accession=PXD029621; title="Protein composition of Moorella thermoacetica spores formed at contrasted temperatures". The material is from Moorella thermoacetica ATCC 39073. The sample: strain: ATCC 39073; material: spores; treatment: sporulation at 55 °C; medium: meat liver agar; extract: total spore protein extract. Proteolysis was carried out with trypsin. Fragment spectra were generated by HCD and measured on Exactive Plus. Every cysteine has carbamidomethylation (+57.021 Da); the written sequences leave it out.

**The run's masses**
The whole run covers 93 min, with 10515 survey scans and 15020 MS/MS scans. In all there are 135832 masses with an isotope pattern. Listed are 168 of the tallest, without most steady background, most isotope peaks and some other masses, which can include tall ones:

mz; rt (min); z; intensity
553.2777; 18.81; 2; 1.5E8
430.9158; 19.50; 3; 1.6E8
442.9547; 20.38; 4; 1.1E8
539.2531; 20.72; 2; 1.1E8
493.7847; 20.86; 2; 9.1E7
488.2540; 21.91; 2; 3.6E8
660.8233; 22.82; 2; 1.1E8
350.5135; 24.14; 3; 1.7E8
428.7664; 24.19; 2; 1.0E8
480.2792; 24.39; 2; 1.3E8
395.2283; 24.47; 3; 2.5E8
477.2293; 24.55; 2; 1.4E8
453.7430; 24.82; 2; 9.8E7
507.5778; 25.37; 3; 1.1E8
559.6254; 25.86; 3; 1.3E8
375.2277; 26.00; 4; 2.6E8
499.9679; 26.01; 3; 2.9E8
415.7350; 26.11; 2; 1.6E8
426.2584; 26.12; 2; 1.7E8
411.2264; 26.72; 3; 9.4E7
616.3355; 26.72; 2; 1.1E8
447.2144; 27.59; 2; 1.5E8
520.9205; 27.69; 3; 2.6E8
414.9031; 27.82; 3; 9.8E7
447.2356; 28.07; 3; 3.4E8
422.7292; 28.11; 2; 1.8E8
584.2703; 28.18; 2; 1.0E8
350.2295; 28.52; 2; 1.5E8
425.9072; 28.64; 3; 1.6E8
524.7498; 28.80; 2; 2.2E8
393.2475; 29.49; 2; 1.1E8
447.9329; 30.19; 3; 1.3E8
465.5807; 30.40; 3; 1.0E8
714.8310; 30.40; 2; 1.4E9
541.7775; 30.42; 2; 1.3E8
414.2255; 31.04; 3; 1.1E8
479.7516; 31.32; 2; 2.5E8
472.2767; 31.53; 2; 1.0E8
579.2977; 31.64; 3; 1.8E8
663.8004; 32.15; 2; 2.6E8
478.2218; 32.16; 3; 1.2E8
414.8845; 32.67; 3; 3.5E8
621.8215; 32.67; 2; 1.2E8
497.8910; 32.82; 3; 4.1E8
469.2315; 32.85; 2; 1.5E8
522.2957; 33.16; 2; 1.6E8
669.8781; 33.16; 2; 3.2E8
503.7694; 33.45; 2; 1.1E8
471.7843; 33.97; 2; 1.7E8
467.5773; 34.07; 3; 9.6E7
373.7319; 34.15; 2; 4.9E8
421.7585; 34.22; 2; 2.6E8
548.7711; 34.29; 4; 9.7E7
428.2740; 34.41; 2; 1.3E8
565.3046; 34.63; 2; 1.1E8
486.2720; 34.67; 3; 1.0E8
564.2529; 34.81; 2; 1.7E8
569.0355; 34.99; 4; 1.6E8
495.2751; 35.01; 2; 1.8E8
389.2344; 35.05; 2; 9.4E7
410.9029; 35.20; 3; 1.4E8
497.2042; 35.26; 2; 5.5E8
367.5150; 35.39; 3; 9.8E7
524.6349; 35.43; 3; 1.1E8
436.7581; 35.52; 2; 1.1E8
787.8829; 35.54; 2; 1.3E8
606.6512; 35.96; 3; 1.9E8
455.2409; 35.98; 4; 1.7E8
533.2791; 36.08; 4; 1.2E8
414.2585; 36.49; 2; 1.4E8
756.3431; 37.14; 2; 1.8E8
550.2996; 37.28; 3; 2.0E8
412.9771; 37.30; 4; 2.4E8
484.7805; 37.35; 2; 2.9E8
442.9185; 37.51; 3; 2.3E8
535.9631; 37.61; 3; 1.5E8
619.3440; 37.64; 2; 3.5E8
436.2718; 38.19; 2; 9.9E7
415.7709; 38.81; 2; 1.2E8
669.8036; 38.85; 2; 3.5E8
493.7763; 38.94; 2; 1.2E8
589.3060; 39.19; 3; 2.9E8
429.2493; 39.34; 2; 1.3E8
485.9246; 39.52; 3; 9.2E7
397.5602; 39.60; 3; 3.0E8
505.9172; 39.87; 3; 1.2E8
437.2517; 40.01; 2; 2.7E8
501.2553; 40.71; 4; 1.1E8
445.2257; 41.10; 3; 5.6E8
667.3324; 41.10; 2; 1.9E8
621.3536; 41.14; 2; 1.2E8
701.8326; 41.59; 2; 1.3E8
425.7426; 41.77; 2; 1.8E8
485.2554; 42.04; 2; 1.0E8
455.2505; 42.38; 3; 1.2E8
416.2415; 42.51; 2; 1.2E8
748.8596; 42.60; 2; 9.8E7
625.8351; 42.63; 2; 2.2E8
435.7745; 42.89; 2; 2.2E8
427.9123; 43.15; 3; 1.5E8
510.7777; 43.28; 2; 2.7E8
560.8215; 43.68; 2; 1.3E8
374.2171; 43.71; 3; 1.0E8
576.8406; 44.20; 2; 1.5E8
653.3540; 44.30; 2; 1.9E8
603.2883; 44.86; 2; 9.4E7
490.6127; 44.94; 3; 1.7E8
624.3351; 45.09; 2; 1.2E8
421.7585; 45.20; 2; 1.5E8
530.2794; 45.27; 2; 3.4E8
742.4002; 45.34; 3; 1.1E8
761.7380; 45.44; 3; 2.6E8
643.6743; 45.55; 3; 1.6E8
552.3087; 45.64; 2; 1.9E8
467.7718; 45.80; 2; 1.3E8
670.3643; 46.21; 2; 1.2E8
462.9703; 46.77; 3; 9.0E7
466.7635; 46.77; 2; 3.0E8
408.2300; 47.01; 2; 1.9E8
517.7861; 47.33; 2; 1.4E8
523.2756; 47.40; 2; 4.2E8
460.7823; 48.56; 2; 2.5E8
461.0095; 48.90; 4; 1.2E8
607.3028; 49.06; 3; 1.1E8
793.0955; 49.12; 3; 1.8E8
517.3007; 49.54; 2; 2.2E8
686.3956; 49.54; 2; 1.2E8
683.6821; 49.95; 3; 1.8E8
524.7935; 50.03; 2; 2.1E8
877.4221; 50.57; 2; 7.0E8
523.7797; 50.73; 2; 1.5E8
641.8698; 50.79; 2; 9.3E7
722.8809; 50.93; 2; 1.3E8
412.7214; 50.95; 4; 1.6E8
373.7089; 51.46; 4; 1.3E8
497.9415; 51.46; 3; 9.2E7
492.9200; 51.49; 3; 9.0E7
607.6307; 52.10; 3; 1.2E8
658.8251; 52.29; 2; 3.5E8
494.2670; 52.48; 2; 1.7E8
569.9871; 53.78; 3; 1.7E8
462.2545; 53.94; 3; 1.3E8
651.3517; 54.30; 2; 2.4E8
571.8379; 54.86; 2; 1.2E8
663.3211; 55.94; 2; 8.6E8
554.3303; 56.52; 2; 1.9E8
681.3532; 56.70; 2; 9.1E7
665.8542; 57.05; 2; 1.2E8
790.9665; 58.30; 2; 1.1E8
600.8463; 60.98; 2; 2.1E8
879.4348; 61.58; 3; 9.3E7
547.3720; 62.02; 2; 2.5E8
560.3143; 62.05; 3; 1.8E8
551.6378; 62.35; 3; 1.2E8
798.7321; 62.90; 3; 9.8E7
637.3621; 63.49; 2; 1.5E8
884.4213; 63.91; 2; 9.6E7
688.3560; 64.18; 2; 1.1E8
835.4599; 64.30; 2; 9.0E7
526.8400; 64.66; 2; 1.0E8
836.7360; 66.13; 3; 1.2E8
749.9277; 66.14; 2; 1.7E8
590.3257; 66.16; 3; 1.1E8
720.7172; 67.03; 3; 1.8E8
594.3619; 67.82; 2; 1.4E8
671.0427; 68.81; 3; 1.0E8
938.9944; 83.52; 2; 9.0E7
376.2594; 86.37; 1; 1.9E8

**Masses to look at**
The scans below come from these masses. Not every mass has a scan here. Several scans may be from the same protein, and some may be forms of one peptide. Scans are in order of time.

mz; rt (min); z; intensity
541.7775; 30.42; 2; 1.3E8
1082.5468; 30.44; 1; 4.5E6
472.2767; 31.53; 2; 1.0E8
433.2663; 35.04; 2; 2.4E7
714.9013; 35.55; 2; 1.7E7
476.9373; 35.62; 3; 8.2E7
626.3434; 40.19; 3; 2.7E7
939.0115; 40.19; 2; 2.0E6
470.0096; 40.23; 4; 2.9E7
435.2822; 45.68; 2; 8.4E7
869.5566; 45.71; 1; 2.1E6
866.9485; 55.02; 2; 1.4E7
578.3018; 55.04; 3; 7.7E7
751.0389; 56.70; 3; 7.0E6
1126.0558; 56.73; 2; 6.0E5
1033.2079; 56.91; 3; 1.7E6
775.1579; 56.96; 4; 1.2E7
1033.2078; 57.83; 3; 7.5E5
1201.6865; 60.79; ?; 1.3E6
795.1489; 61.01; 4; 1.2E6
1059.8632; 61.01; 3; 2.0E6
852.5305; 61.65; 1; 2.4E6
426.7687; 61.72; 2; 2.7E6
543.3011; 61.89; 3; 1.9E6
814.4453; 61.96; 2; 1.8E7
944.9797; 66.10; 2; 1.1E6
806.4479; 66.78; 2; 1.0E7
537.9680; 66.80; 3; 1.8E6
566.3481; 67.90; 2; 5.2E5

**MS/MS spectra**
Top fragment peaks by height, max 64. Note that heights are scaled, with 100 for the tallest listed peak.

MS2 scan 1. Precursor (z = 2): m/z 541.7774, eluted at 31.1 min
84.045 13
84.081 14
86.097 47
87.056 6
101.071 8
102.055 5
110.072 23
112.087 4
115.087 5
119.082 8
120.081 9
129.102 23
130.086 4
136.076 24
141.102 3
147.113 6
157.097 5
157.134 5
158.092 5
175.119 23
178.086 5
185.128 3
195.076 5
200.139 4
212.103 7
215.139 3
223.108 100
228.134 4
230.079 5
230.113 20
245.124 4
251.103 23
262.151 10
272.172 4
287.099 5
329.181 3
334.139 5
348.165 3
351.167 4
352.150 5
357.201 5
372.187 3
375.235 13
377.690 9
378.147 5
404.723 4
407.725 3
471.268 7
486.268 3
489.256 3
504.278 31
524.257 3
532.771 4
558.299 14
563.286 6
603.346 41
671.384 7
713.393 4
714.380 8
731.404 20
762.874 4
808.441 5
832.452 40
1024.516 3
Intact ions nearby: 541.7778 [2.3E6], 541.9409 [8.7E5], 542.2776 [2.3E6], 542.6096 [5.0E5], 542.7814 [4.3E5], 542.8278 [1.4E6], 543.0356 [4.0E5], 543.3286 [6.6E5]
Matched peaks:
84.045: E-H2O immonium
86.097: L/I immonium
101.071: Q immonium
102.055: E immonium
112.087: R-NH3 immonium
136.076: Y immonium
158.092: y1-NH3
175.119: y1
200.139: internal-QV-CO
212.103: internal-TQ-H2O
223.108: a2
228.134: internal-QV
230.113: internal-TQ
245.124: y2-NH3
251.103: b2
262.151: y2
329.181: internal-TQV
334.139: b3-H2O
352.150: b3
357.201: y6-H2O++
375.235: y3
407.725: y7-H2O++
486.268: y4-H2O
489.256: y8-H2O++
504.278: y4
532.771: parent-H2O++
603.346: y5
713.393: y6-H2O
714.380: y6-NH3
731.404: y6
832.452: y7
ID: SYTQVEISR
Confidence in the match: secure, 99%

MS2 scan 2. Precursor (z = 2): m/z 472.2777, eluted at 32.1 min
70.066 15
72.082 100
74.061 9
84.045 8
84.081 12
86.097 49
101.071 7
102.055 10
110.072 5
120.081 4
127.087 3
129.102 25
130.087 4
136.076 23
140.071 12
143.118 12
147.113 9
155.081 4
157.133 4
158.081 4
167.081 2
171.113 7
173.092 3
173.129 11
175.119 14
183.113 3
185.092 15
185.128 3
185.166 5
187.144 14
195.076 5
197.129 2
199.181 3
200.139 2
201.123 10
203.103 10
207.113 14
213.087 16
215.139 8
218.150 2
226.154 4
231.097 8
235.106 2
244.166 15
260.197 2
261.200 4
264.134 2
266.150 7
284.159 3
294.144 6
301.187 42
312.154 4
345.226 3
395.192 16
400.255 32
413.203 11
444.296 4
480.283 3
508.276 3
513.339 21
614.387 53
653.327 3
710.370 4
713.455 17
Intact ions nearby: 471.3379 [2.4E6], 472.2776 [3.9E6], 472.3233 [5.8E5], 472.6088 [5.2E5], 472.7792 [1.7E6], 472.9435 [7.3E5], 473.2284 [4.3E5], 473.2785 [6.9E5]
Matched peaks:
70.066: P immonium
72.082: V immonium
74.061: T immonium
84.045: E-H2O immonium
84.081: K-NH3 immonium
86.097: L/I immonium
102.055: a1
127.087: internal-GP-CO
129.102: y1-H2O
130.087: y1-NH3
147.113: y1
155.081: internal-GP
173.129: internal-TV-CO
183.113: internal-TV-H2O
187.144: internal-TI-CO
197.129: internal-TI-H2O
201.123: internal-TV
203.103: a2
213.087: b2-H2O
215.139: internal-TI
226.154: y2-H2O
231.097: b2
244.166: y2
284.159: y3-NH3
301.187: y3
312.154: b3-H2O
400.255: y4
413.203: b4-H2O
513.339: y5
614.387: y6
713.455: y7
ID: ETVTIVGPK
Confidence in the match: favoured, 70%
Other possibilities: ETVTLVGPK [outside chance, 30%]

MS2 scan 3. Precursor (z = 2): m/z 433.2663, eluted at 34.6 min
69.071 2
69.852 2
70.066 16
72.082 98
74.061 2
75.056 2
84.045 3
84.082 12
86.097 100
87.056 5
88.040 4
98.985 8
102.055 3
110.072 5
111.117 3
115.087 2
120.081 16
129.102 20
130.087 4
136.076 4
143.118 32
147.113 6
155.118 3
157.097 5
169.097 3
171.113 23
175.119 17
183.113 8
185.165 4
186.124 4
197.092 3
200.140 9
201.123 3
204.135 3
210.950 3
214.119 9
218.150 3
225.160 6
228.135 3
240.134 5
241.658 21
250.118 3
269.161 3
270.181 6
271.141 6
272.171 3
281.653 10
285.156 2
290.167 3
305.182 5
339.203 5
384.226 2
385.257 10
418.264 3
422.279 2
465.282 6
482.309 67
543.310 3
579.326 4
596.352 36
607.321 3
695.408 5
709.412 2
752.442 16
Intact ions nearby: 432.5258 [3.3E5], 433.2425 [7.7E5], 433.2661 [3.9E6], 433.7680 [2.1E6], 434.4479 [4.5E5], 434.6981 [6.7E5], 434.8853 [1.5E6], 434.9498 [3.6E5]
Matched peaks:
70.066: P immonium
72.082: V immonium
86.097: L/I immonium
87.056: N immonium
129.102: internal-GV-CO
143.118: a2
157.097: internal-GV
171.113: b2
175.119: y1
186.124: internal-VN-CO
214.119: internal-VN
241.658: y4++
270.181: b3
271.141: internal-GVN
290.167: y5-NH3++
384.226: b4
385.257: y3
465.282: y4-NH3
482.309: y4
579.326: y5-NH3
596.352: y5
752.442: y7
ID: LGVNPPIR
Confidence in the match: secure, 99%

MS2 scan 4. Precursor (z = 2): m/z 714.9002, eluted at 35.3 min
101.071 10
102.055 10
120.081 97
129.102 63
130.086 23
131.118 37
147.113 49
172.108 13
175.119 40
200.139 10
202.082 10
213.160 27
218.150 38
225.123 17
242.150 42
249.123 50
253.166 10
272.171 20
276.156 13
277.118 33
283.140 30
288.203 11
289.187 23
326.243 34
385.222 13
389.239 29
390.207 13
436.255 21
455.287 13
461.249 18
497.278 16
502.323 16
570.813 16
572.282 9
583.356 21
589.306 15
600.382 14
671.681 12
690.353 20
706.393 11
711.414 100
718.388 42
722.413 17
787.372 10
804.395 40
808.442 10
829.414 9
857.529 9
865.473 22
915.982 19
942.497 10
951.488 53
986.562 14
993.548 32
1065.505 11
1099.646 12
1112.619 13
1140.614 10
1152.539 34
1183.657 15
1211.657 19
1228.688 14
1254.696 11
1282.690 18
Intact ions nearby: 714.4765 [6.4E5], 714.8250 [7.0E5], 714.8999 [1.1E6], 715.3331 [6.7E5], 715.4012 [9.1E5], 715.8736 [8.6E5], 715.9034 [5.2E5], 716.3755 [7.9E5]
Matched peaks:
101.071: Q immonium
120.081: F immonium
129.102: y1-H2O
130.086: y1-NH3
147.113: y1
200.139: y2-H2O
218.150: y2
253.166: b2-NH3
283.140: internal-QPG
289.187: y3
385.222: b3
436.255: y4
497.278: b9++
570.813: b10++
572.282: internal-PGQFAA
583.356: b5
706.393: parent-NH3++
711.414: b6
718.388: y7
829.414: y8-NH3
993.548: b9
1112.619: a10
1140.614: b10
1183.657: a11
1211.657: b11
1254.696: a12
1282.690: b12
ID: LRDVVQPGQFAAK
Confidence in the match: secure, 99%

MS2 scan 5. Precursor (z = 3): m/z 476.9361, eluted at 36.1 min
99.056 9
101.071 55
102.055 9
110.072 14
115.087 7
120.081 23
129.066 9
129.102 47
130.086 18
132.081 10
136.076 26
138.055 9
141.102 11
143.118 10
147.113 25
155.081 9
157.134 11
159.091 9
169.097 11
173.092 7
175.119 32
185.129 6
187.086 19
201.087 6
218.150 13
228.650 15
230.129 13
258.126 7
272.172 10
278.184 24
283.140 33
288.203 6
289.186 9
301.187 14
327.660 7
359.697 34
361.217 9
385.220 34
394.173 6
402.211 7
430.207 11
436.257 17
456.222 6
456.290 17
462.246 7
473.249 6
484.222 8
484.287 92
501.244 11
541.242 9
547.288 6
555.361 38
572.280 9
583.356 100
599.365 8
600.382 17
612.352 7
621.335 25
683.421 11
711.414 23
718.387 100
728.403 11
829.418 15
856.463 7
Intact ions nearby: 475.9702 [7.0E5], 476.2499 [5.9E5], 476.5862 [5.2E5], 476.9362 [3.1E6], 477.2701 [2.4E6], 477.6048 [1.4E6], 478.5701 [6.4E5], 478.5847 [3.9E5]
Same neutral mass as scan 4, in a different charge state. Shared peaks include scan 4's b3, b5, b6, y1, y2, y3, y4 and y7.
Matched peaks:
101.071: Q immonium
120.081: F immonium
129.102: y1-H2O
130.086: y1-NH3
147.113: y1
155.081: internal-PG
218.150: y2
283.140: internal-QPG
289.186: y3
359.697: y7++
385.220: b3
430.207: internal-PGQF
436.257: y4
456.290: a4
484.287: b4
501.244: internal-PGQFA
547.288: y5-NH3
555.361: a5
572.280: internal-PGQFAA
583.356: b5
621.335: y6
683.421: a6
711.414: b6
718.387: y7
829.418: y8-NH3
ID: LRDVVQPGQFAAK
Confidence in the match: secure, 99%

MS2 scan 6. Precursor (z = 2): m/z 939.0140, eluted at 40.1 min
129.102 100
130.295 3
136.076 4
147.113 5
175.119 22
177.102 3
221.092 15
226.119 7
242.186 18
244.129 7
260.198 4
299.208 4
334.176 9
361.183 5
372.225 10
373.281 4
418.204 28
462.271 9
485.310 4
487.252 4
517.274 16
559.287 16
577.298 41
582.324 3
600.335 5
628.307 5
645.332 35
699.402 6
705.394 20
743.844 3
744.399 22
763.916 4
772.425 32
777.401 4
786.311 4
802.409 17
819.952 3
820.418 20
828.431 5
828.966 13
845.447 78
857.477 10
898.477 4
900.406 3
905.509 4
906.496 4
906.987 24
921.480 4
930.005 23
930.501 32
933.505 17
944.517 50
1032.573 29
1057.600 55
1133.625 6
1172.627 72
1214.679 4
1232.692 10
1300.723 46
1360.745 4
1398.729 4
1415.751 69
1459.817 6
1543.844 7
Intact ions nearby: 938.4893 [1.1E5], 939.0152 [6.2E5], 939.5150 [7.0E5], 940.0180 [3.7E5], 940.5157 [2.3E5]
Matched peaks:
136.076: Y immonium
175.119: y1
221.092: b2
242.186: internal-LK
244.129: internal-KD
299.208: internal-GLK
334.176: b3
361.183: y3
372.225: internal-KDK
418.204: y4
462.271: b4
485.310: internal-LKDK
487.252: internal-KDKD
517.274: y5
559.287: b5-H2O
577.298: b5
628.307: y6-NH3
645.332: y6
705.394: b6
744.399: y7
763.916: y14-NH3++
772.425: y14++
802.409: b7-H2O
820.418: b7
828.966: y15++
845.447: y8
857.477: y16++
905.509: a8
930.005: parent-H2O++
930.501: parent-NH3++
933.505: b8
944.517: y9
1032.573: b9
1057.600: y10
1133.625: b10
1172.627: y11
1214.679: b11-H2O
1232.692: b11
1300.723: y12
1360.745: b12
1398.729: y13-NH3
1415.751: y13
1459.817: b13
1543.844: y14
ID: YGLKDKDLVTVQVGGER
Confidence in the match: secure, 99%

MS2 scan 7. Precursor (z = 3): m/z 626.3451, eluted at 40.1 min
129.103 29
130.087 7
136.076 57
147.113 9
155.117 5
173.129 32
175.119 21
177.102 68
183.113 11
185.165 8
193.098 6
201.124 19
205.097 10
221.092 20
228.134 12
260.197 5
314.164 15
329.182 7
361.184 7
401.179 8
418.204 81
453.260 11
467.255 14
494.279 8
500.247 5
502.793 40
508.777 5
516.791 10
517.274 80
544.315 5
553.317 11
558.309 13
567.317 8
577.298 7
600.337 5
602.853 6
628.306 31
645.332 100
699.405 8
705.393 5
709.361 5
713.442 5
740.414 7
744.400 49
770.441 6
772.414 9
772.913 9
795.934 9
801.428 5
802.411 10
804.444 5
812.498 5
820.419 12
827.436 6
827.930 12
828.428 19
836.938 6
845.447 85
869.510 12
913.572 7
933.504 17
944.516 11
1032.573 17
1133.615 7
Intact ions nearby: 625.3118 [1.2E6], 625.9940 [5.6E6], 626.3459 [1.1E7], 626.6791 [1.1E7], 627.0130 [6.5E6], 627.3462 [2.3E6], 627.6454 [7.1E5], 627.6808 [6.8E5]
The same neutral mass as scan 6, at another charge and at about the same time. Recurring here: scan 6's y1, y3, y4, y5, y6, y7, y8 and y9.
Matched peaks:
136.076: Y immonium
173.129: internal-VT-CO
175.119: y1
183.113: internal-VT-H2O
193.098: a2
201.124: internal-VT
221.092: b2
228.134: internal-VQ
314.164: y6-H2O++
329.182: internal-TVQ
361.184: y3
401.179: y4-NH3
418.204: y4
467.255: b8++
500.247: y5-NH3
516.791: b9++
517.274: y5
558.309: b10-H2O++
567.317: b10++
577.298: b5
628.306: y6-NH3
645.332: y6
705.393: b6
744.400: y7
802.411: b7-H2O
820.419: b7
827.436: y8-H2O
828.428: y8-NH3
845.447: y8
933.504: b8
944.516: y9
1032.573: b9
1133.615: b10
ID: YGLKDKDLVTVQVGGER
Confidence in the match: secure, 99%

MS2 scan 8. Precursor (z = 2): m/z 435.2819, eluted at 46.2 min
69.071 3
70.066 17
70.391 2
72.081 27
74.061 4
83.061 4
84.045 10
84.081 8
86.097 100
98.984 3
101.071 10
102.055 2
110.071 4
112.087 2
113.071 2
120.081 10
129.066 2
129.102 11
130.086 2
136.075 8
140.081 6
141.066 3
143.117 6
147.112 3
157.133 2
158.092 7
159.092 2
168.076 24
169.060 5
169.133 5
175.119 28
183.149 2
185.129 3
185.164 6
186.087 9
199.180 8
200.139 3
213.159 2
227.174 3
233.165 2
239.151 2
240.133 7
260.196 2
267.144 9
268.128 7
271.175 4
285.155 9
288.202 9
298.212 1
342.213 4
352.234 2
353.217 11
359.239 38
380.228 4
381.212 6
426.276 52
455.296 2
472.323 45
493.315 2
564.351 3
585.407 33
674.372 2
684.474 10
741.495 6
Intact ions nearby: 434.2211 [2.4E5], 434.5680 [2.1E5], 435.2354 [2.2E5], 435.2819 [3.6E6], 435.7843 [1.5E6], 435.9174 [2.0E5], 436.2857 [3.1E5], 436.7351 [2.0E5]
Matched peaks:
72.081: V immonium
84.045: Q-NH3 immonium
86.097: L/I immonium
101.071: a1
112.087: R-NH3 immonium
157.133: internal-IA-CO
158.092: a2
168.076: b2-H2O
169.060: b2-NH3
175.119: y1
185.129: internal-IA
185.164: internal-VI-CO
186.087: b2
199.180: internal-II-CO
213.159: internal-VI
227.174: internal-II
267.144: b3-H2O
268.128: b3-NH3
271.175: y2-NH3
285.155: b3
288.202: y2
298.212: internal-IIA
342.213: y3-NH3
359.239: y3
380.228: b4-H2O
381.212: b4-NH3
426.276: parent-H2O++
455.296: y4-NH3
472.323: y4
493.315: b5-H2O
564.351: b6-H2O
585.407: y5
684.474: y6
741.495: y7
ID: QGVIIALR
Confidence in the match: secure, 99%

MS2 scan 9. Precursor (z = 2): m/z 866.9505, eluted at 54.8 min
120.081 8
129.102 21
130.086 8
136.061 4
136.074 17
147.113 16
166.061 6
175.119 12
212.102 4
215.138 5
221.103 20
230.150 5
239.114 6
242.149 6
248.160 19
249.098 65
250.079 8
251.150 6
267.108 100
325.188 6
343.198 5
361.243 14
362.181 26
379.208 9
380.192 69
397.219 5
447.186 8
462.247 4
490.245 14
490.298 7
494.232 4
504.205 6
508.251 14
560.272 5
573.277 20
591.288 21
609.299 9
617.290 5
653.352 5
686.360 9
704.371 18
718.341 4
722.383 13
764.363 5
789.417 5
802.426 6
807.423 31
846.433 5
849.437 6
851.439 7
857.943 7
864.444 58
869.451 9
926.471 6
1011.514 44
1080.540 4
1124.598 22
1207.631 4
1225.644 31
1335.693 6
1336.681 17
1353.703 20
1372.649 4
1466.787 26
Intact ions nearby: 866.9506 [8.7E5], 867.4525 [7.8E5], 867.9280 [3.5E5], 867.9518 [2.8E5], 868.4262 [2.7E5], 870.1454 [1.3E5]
Matched peaks:
120.081: F immonium
129.102: y1-H2O
130.086: y1-NH3
136.074: Y immonium
147.113: y1
212.102: internal-GPG
215.138: internal-TL
230.150: y2-H2O
239.114: a2
242.149: internal-LQ
248.160: y2
249.098: b2-H2O
251.150: internal-HL
267.108: b2
325.188: internal-LQT-H2O
343.198: internal-LQT
361.243: y3
362.181: b3-H2O
379.208: internal-HLQ
380.192: b3
447.186: internal-PGYE
490.245: b4-H2O
508.251: b4
560.272: internal-PGYEL
591.288: b5-H2O
609.299: b5
653.352: y5
704.371: b6-H2O
722.383: b6
789.417: y7-H2O
802.426: y14++
807.423: y7
846.433: y8-H2O
851.439: b7-H2O
857.943: parent-H2O++
864.444: y8
869.451: b7
926.471: b8
1011.514: y9
1080.540: b10
1124.598: y10
1207.631: y11-H2O
1225.644: y11
1335.693: y12-H2O
1336.681: y12-NH3
1353.703: y12
1372.649: b12
1466.787: y13
ID: EHLQTLFGPGYELTK
Confidence in the match: secure, 99%

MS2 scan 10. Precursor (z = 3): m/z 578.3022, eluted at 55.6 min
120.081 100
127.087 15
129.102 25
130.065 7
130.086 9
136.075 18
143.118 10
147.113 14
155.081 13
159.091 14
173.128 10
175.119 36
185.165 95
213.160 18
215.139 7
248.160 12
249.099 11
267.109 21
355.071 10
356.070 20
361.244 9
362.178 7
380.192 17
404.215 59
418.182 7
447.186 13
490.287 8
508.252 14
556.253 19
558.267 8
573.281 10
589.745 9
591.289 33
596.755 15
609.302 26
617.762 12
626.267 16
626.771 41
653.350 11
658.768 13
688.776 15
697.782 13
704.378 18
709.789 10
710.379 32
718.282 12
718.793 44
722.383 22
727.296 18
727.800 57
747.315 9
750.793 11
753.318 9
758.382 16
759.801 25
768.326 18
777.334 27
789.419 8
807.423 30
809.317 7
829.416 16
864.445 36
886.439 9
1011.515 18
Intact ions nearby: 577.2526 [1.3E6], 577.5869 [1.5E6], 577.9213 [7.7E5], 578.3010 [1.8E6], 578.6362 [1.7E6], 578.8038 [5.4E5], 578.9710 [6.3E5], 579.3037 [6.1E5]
The same neutral mass as scan 9, at another charge. Recurring here: scan 9's b6, y1, y2, y3, y5, y7, y8 and y9.
Matched peaks:
120.081: F immonium
127.087: internal-GP-CO
129.102: y1-H2O
130.086: y1-NH3
136.075: Y immonium
147.113: y1
155.081: internal-GP
215.139: internal-TL
248.160: y2
249.099: b2-H2O
267.109: b2
361.244: y3
362.178: b3-H2O
380.192: b3
404.215: y7++
447.186: internal-PGYE
490.287: y4
508.252: b4
591.289: b5-H2O
609.302: b5
653.350: y5
704.378: b6-H2O
722.383: b6
789.419: y7-H2O
807.423: y7
864.445: y8
1011.515: y9
ID: EHLQTLFGPGYELTK
Confidence in the match: secure, 99%

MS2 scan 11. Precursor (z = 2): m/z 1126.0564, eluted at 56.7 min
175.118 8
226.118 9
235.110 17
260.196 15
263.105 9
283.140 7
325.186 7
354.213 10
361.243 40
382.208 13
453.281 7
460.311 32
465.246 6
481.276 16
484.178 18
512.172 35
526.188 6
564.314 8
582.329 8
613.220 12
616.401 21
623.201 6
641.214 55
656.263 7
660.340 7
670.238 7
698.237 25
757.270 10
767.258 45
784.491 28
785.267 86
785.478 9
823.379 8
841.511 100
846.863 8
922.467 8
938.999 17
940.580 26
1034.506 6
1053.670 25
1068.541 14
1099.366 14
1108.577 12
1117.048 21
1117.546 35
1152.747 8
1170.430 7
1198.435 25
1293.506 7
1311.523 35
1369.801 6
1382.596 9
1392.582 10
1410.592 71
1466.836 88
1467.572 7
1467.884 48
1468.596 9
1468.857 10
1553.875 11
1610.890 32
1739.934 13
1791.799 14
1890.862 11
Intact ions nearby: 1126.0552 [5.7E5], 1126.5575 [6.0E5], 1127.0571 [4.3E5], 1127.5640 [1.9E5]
Matched peaks:
226.118: internal-GPA
260.196: y2
283.140: internal-GPAG
325.186: internal-VGPA
361.243: y3
460.311: y4
484.178: a5
512.172: b5
613.220: a6
616.401: y6
623.201: b6-H2O
641.214: b6
656.263: b13++
670.238: a7
698.237: b7
757.270: a8
767.258: b8-H2O
784.491: y8
785.267: b8
841.511: y9
846.863: b18++
938.999: y19++
940.580: y10
1053.670: y11
1068.541: y22++
1099.366: b11
1117.048: parent-H2O++
1117.546: parent-NH3++
1198.435: b12
1293.506: b13-H2O
1311.523: b13
1382.596: a14
1392.582: b14-H2O
1410.592: b14
1466.836: y15
1553.875: y16
1610.890: y17
1739.934: y18
1791.799: b19
1890.862: b20
ID: DSGDHEGSPGCVLVGPAGVVTLK
Confidence in the match: secure, 99%

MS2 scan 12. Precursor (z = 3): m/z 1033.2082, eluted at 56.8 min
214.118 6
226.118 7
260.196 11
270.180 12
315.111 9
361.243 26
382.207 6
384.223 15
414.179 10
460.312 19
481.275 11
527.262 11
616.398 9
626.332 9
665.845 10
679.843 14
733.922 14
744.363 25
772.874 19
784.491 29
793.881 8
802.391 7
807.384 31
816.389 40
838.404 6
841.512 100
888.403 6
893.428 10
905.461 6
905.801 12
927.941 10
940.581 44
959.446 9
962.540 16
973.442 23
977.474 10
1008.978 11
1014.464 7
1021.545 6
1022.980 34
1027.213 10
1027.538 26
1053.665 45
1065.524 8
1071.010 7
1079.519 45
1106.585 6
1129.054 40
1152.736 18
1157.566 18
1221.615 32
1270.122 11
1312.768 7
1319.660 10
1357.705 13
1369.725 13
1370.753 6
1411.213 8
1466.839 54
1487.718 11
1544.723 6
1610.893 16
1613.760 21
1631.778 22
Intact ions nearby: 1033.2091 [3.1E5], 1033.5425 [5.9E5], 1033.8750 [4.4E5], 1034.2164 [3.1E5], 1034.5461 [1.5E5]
Compared with scan 11, the neutral mass is about 846.50 Da heavier. Shared peaks include that scan's y4, y6, y8, y9, y10, y11, y15 and y17. Moved by the same mass, divided by the ion's charge: that scan's b6 to 1487.718 (b14 here), b8 to 1631.778 (b16 here), b13++ to 1079.519 (b21++ here), b18++ to 1270.122 (b26++ here).
Matched peaks:
214.118: internal-VN
226.118: internal-GPA
260.196: y2
270.180: b3
315.111: internal-PGC
361.243: y3
384.223: b4
414.179: internal-PGCV
460.312: y4
481.275: b5
527.262: internal-PGCVL
616.398: y6
626.332: internal-PGCVLV
679.843: b13++
733.922: y15++
744.363: b14++
772.874: b15++
784.491: y8
807.384: b16-H2O++
816.389: b16++
841.512: y9
893.428: b18++
940.581: y10
962.540: b9
973.442: b19++
1014.464: b20-NH3++
1022.980: b20++
1027.538: parent-NH3+++
1053.665: y11
1071.010: b21-NH3++
1079.519: b21++
1106.585: b11
1129.054: b22++
1152.736: y12
1157.566: b23++
1221.615: b12
1270.122: b26++
1312.768: y13
1319.660: b27++
1357.705: y27++
1466.839: y15
1487.718: b14
1610.893: y17
1613.760: b16-H2O
1631.778: b16
ID: LGVNPPIRDSGDHEGSPGCVLVGPAGVVTLK
Confidence in the match: secure, 99%

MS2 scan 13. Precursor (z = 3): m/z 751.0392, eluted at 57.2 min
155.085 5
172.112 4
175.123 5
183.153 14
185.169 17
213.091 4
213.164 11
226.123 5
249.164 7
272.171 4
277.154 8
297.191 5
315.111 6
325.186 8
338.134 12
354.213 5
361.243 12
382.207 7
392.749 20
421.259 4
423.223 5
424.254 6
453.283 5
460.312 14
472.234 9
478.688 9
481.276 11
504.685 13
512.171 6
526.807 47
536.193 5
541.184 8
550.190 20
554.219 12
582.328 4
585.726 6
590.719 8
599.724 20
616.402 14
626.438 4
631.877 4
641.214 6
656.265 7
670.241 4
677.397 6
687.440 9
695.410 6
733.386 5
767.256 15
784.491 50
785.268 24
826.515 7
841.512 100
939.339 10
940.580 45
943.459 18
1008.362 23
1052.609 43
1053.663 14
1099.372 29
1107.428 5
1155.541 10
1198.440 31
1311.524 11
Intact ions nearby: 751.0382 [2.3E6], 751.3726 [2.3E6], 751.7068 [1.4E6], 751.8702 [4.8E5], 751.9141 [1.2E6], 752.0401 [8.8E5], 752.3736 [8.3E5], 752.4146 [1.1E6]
Same neutral mass as scan 11, in a different charge state and at about the same time. Recurring here: that scan's b13++, y3, y4, y6, y8, y9, y10 and y11.
Matched peaks:
315.111: internal-PGC
325.186: internal-VGPA
361.243: y3
392.749: y8++
421.259: y9++
424.254: internal-PAGVV
460.312: y4
512.171: b5
541.184: b11-H2O++
550.190: b11++
590.719: b12-H2O++
599.724: b12++
616.402: y6
641.214: b6
656.265: b13++
687.440: y7
767.256: b8-H2O
784.491: y8
785.268: b8
841.512: y9
939.339: b10
940.580: y10
1053.663: y11
1099.372: b11
1198.440: b12
1311.524: b13
ID: DSGDHEGSPGCVLVGPAGVVTLK
Confidence in the match: secure, 99%

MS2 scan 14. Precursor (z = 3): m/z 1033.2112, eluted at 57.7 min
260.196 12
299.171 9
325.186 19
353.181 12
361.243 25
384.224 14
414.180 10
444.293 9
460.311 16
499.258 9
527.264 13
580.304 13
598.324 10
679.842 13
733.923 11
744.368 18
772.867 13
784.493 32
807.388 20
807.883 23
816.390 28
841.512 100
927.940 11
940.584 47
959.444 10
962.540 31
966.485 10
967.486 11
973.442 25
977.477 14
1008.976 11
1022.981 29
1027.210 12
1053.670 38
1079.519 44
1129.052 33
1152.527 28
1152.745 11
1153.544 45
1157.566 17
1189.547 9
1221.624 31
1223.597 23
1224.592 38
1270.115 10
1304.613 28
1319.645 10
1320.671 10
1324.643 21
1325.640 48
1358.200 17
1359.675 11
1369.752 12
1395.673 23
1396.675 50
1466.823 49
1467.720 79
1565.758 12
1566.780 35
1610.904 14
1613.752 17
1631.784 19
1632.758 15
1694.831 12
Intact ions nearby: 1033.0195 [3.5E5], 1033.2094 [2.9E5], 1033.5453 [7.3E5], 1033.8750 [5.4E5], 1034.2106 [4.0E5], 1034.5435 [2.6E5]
The same precursor as scan 12. Shared peaks include that scan's y8, y9, y10, y11, y12, y15, y15++ and y17.
Matched peaks:
260.196: y2
325.186: internal-VGPA
361.243: y3
384.224: b4
414.180: internal-PGCV
460.311: y4
527.264: internal-PGCVL
679.842: b13++
733.923: y15++
744.368: b14++
772.867: b15++
784.493: y8
807.388: b16-H2O++
807.883: b16-NH3++
816.390: b16++
841.512: y9
940.584: y10
962.540: b9
973.442: b19++
1022.981: b20++
1027.210: parent-H2O+++
1053.670: y11
1079.519: b21++
1129.052: b22++
1152.745: y12
1157.566: b23++
1221.624: b12
1270.115: b26++
1319.645: b27++
1466.823: y15
1467.720: b30-NH3++
1610.904: y17
1613.752: b16-H2O
1631.784: b16
ID: LGVNPPIRDSGDHEGSPGCVLVGPAGVVTLK
Confidence in the match: secure, 99%
Further peaks fit a co-eluting peptide: EAGLQVAATAGEYTEEGLVR (2+, m/z 1032.52): y4 444.293, y8 966.485, y12 1324.643, y13 1395.673

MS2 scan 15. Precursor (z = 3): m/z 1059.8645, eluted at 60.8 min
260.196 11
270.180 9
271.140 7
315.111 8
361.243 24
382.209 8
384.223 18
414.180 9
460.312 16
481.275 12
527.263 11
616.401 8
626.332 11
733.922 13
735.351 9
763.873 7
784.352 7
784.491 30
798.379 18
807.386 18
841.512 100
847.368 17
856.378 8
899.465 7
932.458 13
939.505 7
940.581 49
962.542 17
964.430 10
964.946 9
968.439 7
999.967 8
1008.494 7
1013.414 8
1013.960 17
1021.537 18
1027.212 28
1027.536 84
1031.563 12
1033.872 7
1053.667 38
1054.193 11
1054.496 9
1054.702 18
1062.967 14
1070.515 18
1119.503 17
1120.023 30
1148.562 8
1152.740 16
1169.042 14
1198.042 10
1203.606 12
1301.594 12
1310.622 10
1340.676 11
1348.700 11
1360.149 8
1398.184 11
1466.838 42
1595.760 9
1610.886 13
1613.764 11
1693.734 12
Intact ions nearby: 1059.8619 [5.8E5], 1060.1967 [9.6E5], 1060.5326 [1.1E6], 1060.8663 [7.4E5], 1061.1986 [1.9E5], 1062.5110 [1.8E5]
Relative to scan 14, the neutral mass is about 79.96 Da heavier. Shared peaks include scan 14's y8, y9, y10, y11, y12, y15, y15++ and y17. Shifted by that mass, divided by the ion's charge: scan 14's b12 to 1301.594, b14++ to 784.352, b16++ to 856.378, b20++ to 1062.967, b21++ to 1119.503.
Matched peaks:
260.196: y2
270.180: b3
271.140: internal-GVN
315.111: internal-PGC
361.243: y3
384.223: b4
414.180: internal-PGCV
460.312: y4
481.275: b5
527.263: internal-PGCVL
616.401: y6
626.332: internal-PGCVLV
733.922: y15++
763.873: b15-H3PO4++
784.352: b14++
784.491: y8
807.386: b16-H3PO4++
841.512: y9
847.368: b16-H2O++
856.378: b16++
940.581: y10
962.542: b9
964.430: b19-H3PO4++
1027.212: parent-H3PO4+++
1031.563: b10-H3PO4
1053.667: y11
1054.193: parent-NH3+++
1062.967: b20++
1070.515: b21-H3PO4++
1119.503: b21++
1148.562: b23-H3PO4++
1152.740: y12
1169.042: b22++
1203.606: b12-H3PO4
1301.594: b12
1340.676: b13-H3PO4
1348.700: y27-H3PO4++
1466.838: y15
1610.886: y17
1613.764: b16-H3PO4
1693.734: b16-H2O
ID: LGVNPPIRDS(+79.97)GDHEGSPGCVLVGPAGVVTLK
Confidence in the match: secure, 98%

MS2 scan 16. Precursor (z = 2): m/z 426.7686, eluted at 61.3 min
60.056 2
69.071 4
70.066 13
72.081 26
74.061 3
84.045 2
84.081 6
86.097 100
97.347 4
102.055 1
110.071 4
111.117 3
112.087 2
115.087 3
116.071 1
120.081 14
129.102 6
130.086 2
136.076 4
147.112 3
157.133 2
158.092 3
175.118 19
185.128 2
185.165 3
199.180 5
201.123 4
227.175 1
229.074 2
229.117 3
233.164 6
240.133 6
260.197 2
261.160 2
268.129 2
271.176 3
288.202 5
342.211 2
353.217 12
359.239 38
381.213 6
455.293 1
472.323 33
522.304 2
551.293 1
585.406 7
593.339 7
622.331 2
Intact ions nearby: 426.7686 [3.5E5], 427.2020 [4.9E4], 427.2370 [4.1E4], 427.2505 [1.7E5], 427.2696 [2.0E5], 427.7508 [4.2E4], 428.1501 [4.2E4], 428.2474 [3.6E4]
Compared with scan 8, the neutral mass is about 17.03 Da lighter. Shared peaks include that scan's y1, y2, y3, y4 and y5. Moved by the same mass: that scan's b3 to 268.129.
Matched peaks:
72.081: V immonium
84.045: a1
86.097: L/I immonium
112.087: R-NH3 immonium
157.133: internal-IA-CO
158.092: y1-NH3
175.118: y1
185.128: internal-IA
199.180: internal-II-CO
227.175: internal-II
240.133: a3
268.129: b3
271.176: y2-NH3
288.202: y2
342.211: y3-NH3
353.217: a4
359.239: y3
381.213: b4
455.293: y4-NH3
472.323: y4
585.406: y5
ID: (-17.03)-QGVIIALR
Confidence in the match: secure, 99%

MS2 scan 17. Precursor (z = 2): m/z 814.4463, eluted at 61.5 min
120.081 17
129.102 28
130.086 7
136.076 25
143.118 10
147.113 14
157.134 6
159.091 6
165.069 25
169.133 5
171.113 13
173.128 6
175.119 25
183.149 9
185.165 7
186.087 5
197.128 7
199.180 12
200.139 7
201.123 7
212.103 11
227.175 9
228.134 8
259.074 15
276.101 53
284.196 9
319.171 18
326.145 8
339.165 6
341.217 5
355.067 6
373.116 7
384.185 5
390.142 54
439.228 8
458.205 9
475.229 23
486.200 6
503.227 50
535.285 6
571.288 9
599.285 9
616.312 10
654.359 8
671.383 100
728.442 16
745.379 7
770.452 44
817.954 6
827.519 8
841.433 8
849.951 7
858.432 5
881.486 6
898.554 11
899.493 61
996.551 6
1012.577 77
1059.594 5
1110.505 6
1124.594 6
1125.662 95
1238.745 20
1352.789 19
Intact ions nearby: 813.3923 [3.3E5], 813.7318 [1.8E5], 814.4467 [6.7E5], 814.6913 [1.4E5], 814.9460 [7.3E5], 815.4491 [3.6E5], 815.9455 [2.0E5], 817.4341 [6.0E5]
Matched peaks:
169.133: internal-VP-CO
175.119: y1
197.128: internal-VP
199.180: internal-IL-CO
200.139: internal-NI-CO
212.103: b2-CH4SO
227.175: internal-IL
228.134: internal-NI
259.074: b2-NH3
276.101: b2
319.171: y3
326.145: b3-CH4SO
341.217: internal-NIL
373.116: b3-NH3
390.142: b3
439.228: b4-CH4SO
486.200: b4-NH3
503.227: b4
599.285: b5-NH3
616.312: b5
654.359: y7-NH3
671.383: y7
770.452: y8
858.432: b7
881.486: y9-H2O
899.493: y9
1012.577: y10
1125.662: y11
1238.745: y12
1352.789: y13
ID: M(+15.99)QNILLEVPVGVSGR
Confidence in the match: secure, 99%

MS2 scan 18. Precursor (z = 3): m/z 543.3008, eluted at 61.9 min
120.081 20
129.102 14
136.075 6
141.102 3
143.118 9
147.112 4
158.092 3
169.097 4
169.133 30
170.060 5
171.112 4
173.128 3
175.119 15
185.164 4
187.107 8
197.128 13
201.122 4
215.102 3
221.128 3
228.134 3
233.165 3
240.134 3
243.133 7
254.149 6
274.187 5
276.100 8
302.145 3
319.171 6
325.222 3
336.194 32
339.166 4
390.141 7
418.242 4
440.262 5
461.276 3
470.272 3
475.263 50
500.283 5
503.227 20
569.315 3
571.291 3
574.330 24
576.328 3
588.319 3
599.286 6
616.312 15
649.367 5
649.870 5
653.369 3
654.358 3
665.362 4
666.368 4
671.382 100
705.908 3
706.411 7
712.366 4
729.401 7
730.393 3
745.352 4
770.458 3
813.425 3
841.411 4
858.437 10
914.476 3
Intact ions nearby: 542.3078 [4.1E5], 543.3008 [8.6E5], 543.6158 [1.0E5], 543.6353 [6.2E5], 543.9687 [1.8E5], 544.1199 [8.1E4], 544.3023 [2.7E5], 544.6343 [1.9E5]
Same neutral mass as scan 17, at another charge and at about the same time. The peaks in common include that scan's b3, b4, b5, b7, y1, y3, y7 and y8.
Matched peaks:
158.092: y1-NH3
169.097: internal-VS-H2O
169.133: internal-VP-CO
175.119: y1
187.107: internal-VS
197.128: internal-VP
228.134: internal-NI
243.133: internal-LE
254.149: internal-PVG
276.100: b2
302.145: y3-NH3
319.171: y3
336.194: y7++
390.141: b3
418.242: y4
475.263: y5
503.227: b4
574.330: y6
588.319: a5
599.286: b5-NH3
616.312: b5
653.369: y7-H2O
654.358: y7-NH3
671.382: y7
712.366: b6-NH3
729.401: b6
770.458: y8
841.411: b7-NH3
858.437: b7
ID: M(+15.99)QNILLEVPVGVSGR
Confidence in the match: secure, 99%

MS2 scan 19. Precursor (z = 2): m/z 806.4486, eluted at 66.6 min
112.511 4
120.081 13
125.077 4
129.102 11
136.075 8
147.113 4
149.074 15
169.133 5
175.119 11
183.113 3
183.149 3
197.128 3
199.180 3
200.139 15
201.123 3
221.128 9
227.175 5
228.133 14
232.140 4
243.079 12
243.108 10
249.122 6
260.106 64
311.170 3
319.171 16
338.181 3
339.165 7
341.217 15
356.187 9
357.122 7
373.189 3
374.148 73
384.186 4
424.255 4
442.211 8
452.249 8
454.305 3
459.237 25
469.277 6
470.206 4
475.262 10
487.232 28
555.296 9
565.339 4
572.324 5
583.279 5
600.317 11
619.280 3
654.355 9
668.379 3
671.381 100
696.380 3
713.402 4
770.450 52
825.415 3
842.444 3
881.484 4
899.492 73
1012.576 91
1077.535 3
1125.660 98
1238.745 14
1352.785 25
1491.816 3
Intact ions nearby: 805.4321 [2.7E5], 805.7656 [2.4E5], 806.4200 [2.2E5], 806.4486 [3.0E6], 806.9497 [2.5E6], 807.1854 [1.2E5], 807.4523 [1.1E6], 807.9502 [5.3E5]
Compared with scan 17, this peptide measures about 16.00 Da lighter. Recurring here: scan 17's y3, y7, y8, y9, y10, y11, y12 and y13. Moved by the same mass: scan 17's b2 to 260.106, b3 to 374.148, b4 to 487.232, b5 to 600.317, b7 to 842.444.
Matched peaks:
169.133: internal-VP-CO
175.119: y1
197.128: internal-VP
199.180: internal-IL-CO
200.139: internal-NI-CO
227.175: internal-IL
228.133: internal-NI
232.140: y2
243.079: b2-NH3
243.108: internal-QN
260.106: b2
319.171: y3
341.217: internal-NIL
357.122: b3-NH3
374.148: b3
454.305: internal-NILL
459.237: a4
469.277: internal-QNIL
470.206: b4-NH3
475.262: y5
487.232: b4
572.324: a5
600.317: b5
654.355: y7-NH3
668.379: y13-NH3++
671.381: y7
713.402: b6
770.450: y8
825.415: b7-NH3
842.444: b7
881.484: y9-H2O
899.492: y9
1012.576: y10
1125.660: y11
1238.745: y12
1352.785: y13
ID: MQNILLEVPVGVSGR
Confidence in the match: secure, 99%

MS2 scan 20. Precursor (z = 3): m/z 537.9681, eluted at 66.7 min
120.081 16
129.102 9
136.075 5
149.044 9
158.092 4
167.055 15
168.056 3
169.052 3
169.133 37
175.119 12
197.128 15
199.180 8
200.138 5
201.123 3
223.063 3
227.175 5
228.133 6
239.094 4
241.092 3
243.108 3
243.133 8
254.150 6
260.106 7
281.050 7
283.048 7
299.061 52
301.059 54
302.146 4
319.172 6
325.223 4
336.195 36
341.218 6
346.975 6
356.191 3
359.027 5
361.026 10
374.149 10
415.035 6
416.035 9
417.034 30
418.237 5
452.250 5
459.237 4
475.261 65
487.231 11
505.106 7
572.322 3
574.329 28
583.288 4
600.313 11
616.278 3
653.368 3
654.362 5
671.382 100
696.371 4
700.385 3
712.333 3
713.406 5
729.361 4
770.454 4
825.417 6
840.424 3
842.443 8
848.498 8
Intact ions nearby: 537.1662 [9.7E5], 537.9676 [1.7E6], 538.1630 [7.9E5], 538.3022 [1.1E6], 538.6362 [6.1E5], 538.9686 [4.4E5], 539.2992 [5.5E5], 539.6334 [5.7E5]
The same neutral mass as scan 19, in a different charge state and at about the same time. The peaks in common include scan 19's b5, b6, b7, y1, y3, y5, y7 and y8.
Matched peaks:
158.092: y1-NH3
169.133: internal-VP-CO
175.119: y1
197.128: internal-VP
199.180: internal-IL-CO
200.138: internal-NI-CO
227.175: internal-IL
228.133: internal-NI
243.108: internal-QN
243.133: internal-LE
254.150: internal-PVG
260.106: b2
302.146: y3-NH3
319.172: y3
336.195: y7++
341.218: internal-NIL
356.191: internal-QNI
374.149: b3
418.237: y4
459.237: a4
475.261: y5
487.231: b4
572.322: a5
574.329: y6
583.288: b5-NH3
600.313: b5
653.368: y7-H2O
654.362: y7-NH3
671.382: y7
696.371: b6-NH3
713.406: b6
770.454: y8
825.417: b7-NH3
842.443: b7
ID: MQNILLEVPVGVSGR
Confidence in the match: secure, 99%

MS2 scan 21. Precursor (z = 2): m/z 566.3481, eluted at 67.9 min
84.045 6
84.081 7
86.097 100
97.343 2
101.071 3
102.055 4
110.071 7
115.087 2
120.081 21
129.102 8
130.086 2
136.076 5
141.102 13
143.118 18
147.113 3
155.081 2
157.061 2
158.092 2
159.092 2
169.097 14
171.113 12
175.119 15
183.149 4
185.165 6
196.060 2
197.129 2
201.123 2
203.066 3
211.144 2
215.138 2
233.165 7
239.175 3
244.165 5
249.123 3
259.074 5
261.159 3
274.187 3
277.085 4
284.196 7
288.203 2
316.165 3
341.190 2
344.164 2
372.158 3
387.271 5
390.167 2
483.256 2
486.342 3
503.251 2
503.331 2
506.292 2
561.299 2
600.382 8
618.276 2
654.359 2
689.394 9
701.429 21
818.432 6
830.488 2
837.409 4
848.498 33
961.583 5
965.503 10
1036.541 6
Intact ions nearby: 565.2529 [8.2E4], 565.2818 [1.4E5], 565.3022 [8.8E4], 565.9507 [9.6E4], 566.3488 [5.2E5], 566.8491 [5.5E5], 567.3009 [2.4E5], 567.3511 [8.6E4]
Matched peaks:
86.097: L/I immonium
120.081: F immonium
143.118: a2
158.092: y1-NH3
171.113: b2
175.119: y1
233.165: internal-IF-CO
249.123: internal-FT
261.159: internal-IF
274.187: y2
284.196: b3
387.271: y3
486.342: y4
600.382: y5
701.429: y6
830.488: y7-H2O
848.498: y7
961.583: y8
ID: GLIFTNVLVR
Confidence in the match: secure, 99%

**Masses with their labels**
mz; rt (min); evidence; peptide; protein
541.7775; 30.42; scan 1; SYTQVEISR; Phosphate propanoyltransferase (Q2RJ94)
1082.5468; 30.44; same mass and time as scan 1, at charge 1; SYTQVEISR; Phosphate propanoyltransferase (Q2RJ94)
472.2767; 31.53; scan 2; ETVTIVGPK (I or L uncertain); Phosphate propanoyltransferase (Q2RJ94)
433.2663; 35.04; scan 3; LGVNPPIR; Phosphate propanoyltransferase (Q2RJ94)
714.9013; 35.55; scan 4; LRDVVQPGQFAAK; Phosphate propanoyltransferase (Q2RJ94)
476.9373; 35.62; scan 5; LRDVVQPGQFAAK; Phosphate propanoyltransferase (Q2RJ94)
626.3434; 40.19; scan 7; YGLKDKDLVTVQVGGER; Phosphate propanoyltransferase (Q2RJ94)
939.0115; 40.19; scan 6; YGLKDKDLVTVQVGGER; Phosphate propanoyltransferase (Q2RJ94)
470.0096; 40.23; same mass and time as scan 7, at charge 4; YGLKDKDLVTVQVGGER; Phosphate propanoyltransferase (Q2RJ94)
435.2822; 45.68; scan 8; QGVIIALR; Phosphate propanoyltransferase (Q2RJ94)
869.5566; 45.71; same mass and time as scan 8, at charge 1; QGVIIALR; Phosphate propanoyltransferase (Q2RJ94)
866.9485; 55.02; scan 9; EHLQTLFGPGYELTK; Phosphate propanoyltransferase (Q2RJ94)
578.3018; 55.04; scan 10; EHLQTLFGPGYELTK; Phosphate propanoyltransferase (Q2RJ94)
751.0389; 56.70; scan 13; DSGDHEGSPGCVLVGPAGVVTLK; Phosphate propanoyltransferase (Q2RJ94)
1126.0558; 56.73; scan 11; DSGDHEGSPGCVLVGPAGVVTLK; Phosphate propanoyltransferase (Q2RJ94)
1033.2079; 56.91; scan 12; LGVNPPIRDSGDHEGSPGCVLVGPAGVVTLK; Phosphate propanoyltransferase (Q2RJ94)
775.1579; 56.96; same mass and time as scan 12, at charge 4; LGVNPPIRDSGDHEGSPGCVLVGPAGVVTLK; Phosphate propanoyltransferase (Q2RJ94)
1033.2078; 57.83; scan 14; LGVNPPIRDSGDHEGSPGCVLVGPAGVVTLK; Phosphate propanoyltransferase (Q2RJ94)
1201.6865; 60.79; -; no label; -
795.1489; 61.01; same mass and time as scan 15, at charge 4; LGVNPPIRDS(+79.97)GDHEGSPGCVLVGPAGVVTLK; Phosphate propanoyltransferase (Q2RJ94)
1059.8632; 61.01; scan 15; LGVNPPIRDS(+79.97)GDHEGSPGCVLVGPAGVVTLK; Phosphate propanoyltransferase (Q2RJ94)
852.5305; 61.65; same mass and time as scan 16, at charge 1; (-17.03)-QGVIIALR; Phosphate propanoyltransferase (Q2RJ94)
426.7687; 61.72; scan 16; (-17.03)-QGVIIALR; Phosphate propanoyltransferase (Q2RJ94)
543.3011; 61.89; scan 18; M(+15.99)QNILLEVPVGVSGR; Phosphate propanoyltransferase (Q2RJ94)
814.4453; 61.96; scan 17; M(+15.99)QNILLEVPVGVSGR; Phosphate propanoyltransferase (Q2RJ94)
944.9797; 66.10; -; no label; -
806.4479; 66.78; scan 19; MQNILLEVPVGVSGR; Phosphate propanoyltransferase (Q2RJ94)
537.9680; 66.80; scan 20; MQNILLEVPVGVSGR; Phosphate propanoyltransferase (Q2RJ94)
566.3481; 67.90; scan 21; GLIFTNVLVR; Phosphate propanoyltransferase (Q2RJ94)

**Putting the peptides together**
- Scans 1, 2, 3, 4, 5, 6, 7, 8, 9, 10, 11, 12, 13, 14, 15, 16, 17, 18, 19, 20 and 21: 11 peptides of Phosphate propanoyltransferase (Moth_1181, Q2RJ94). These scans cover residues 1-15, 22-58, 72-80, 86-124 and 136-162 of its 204 residues.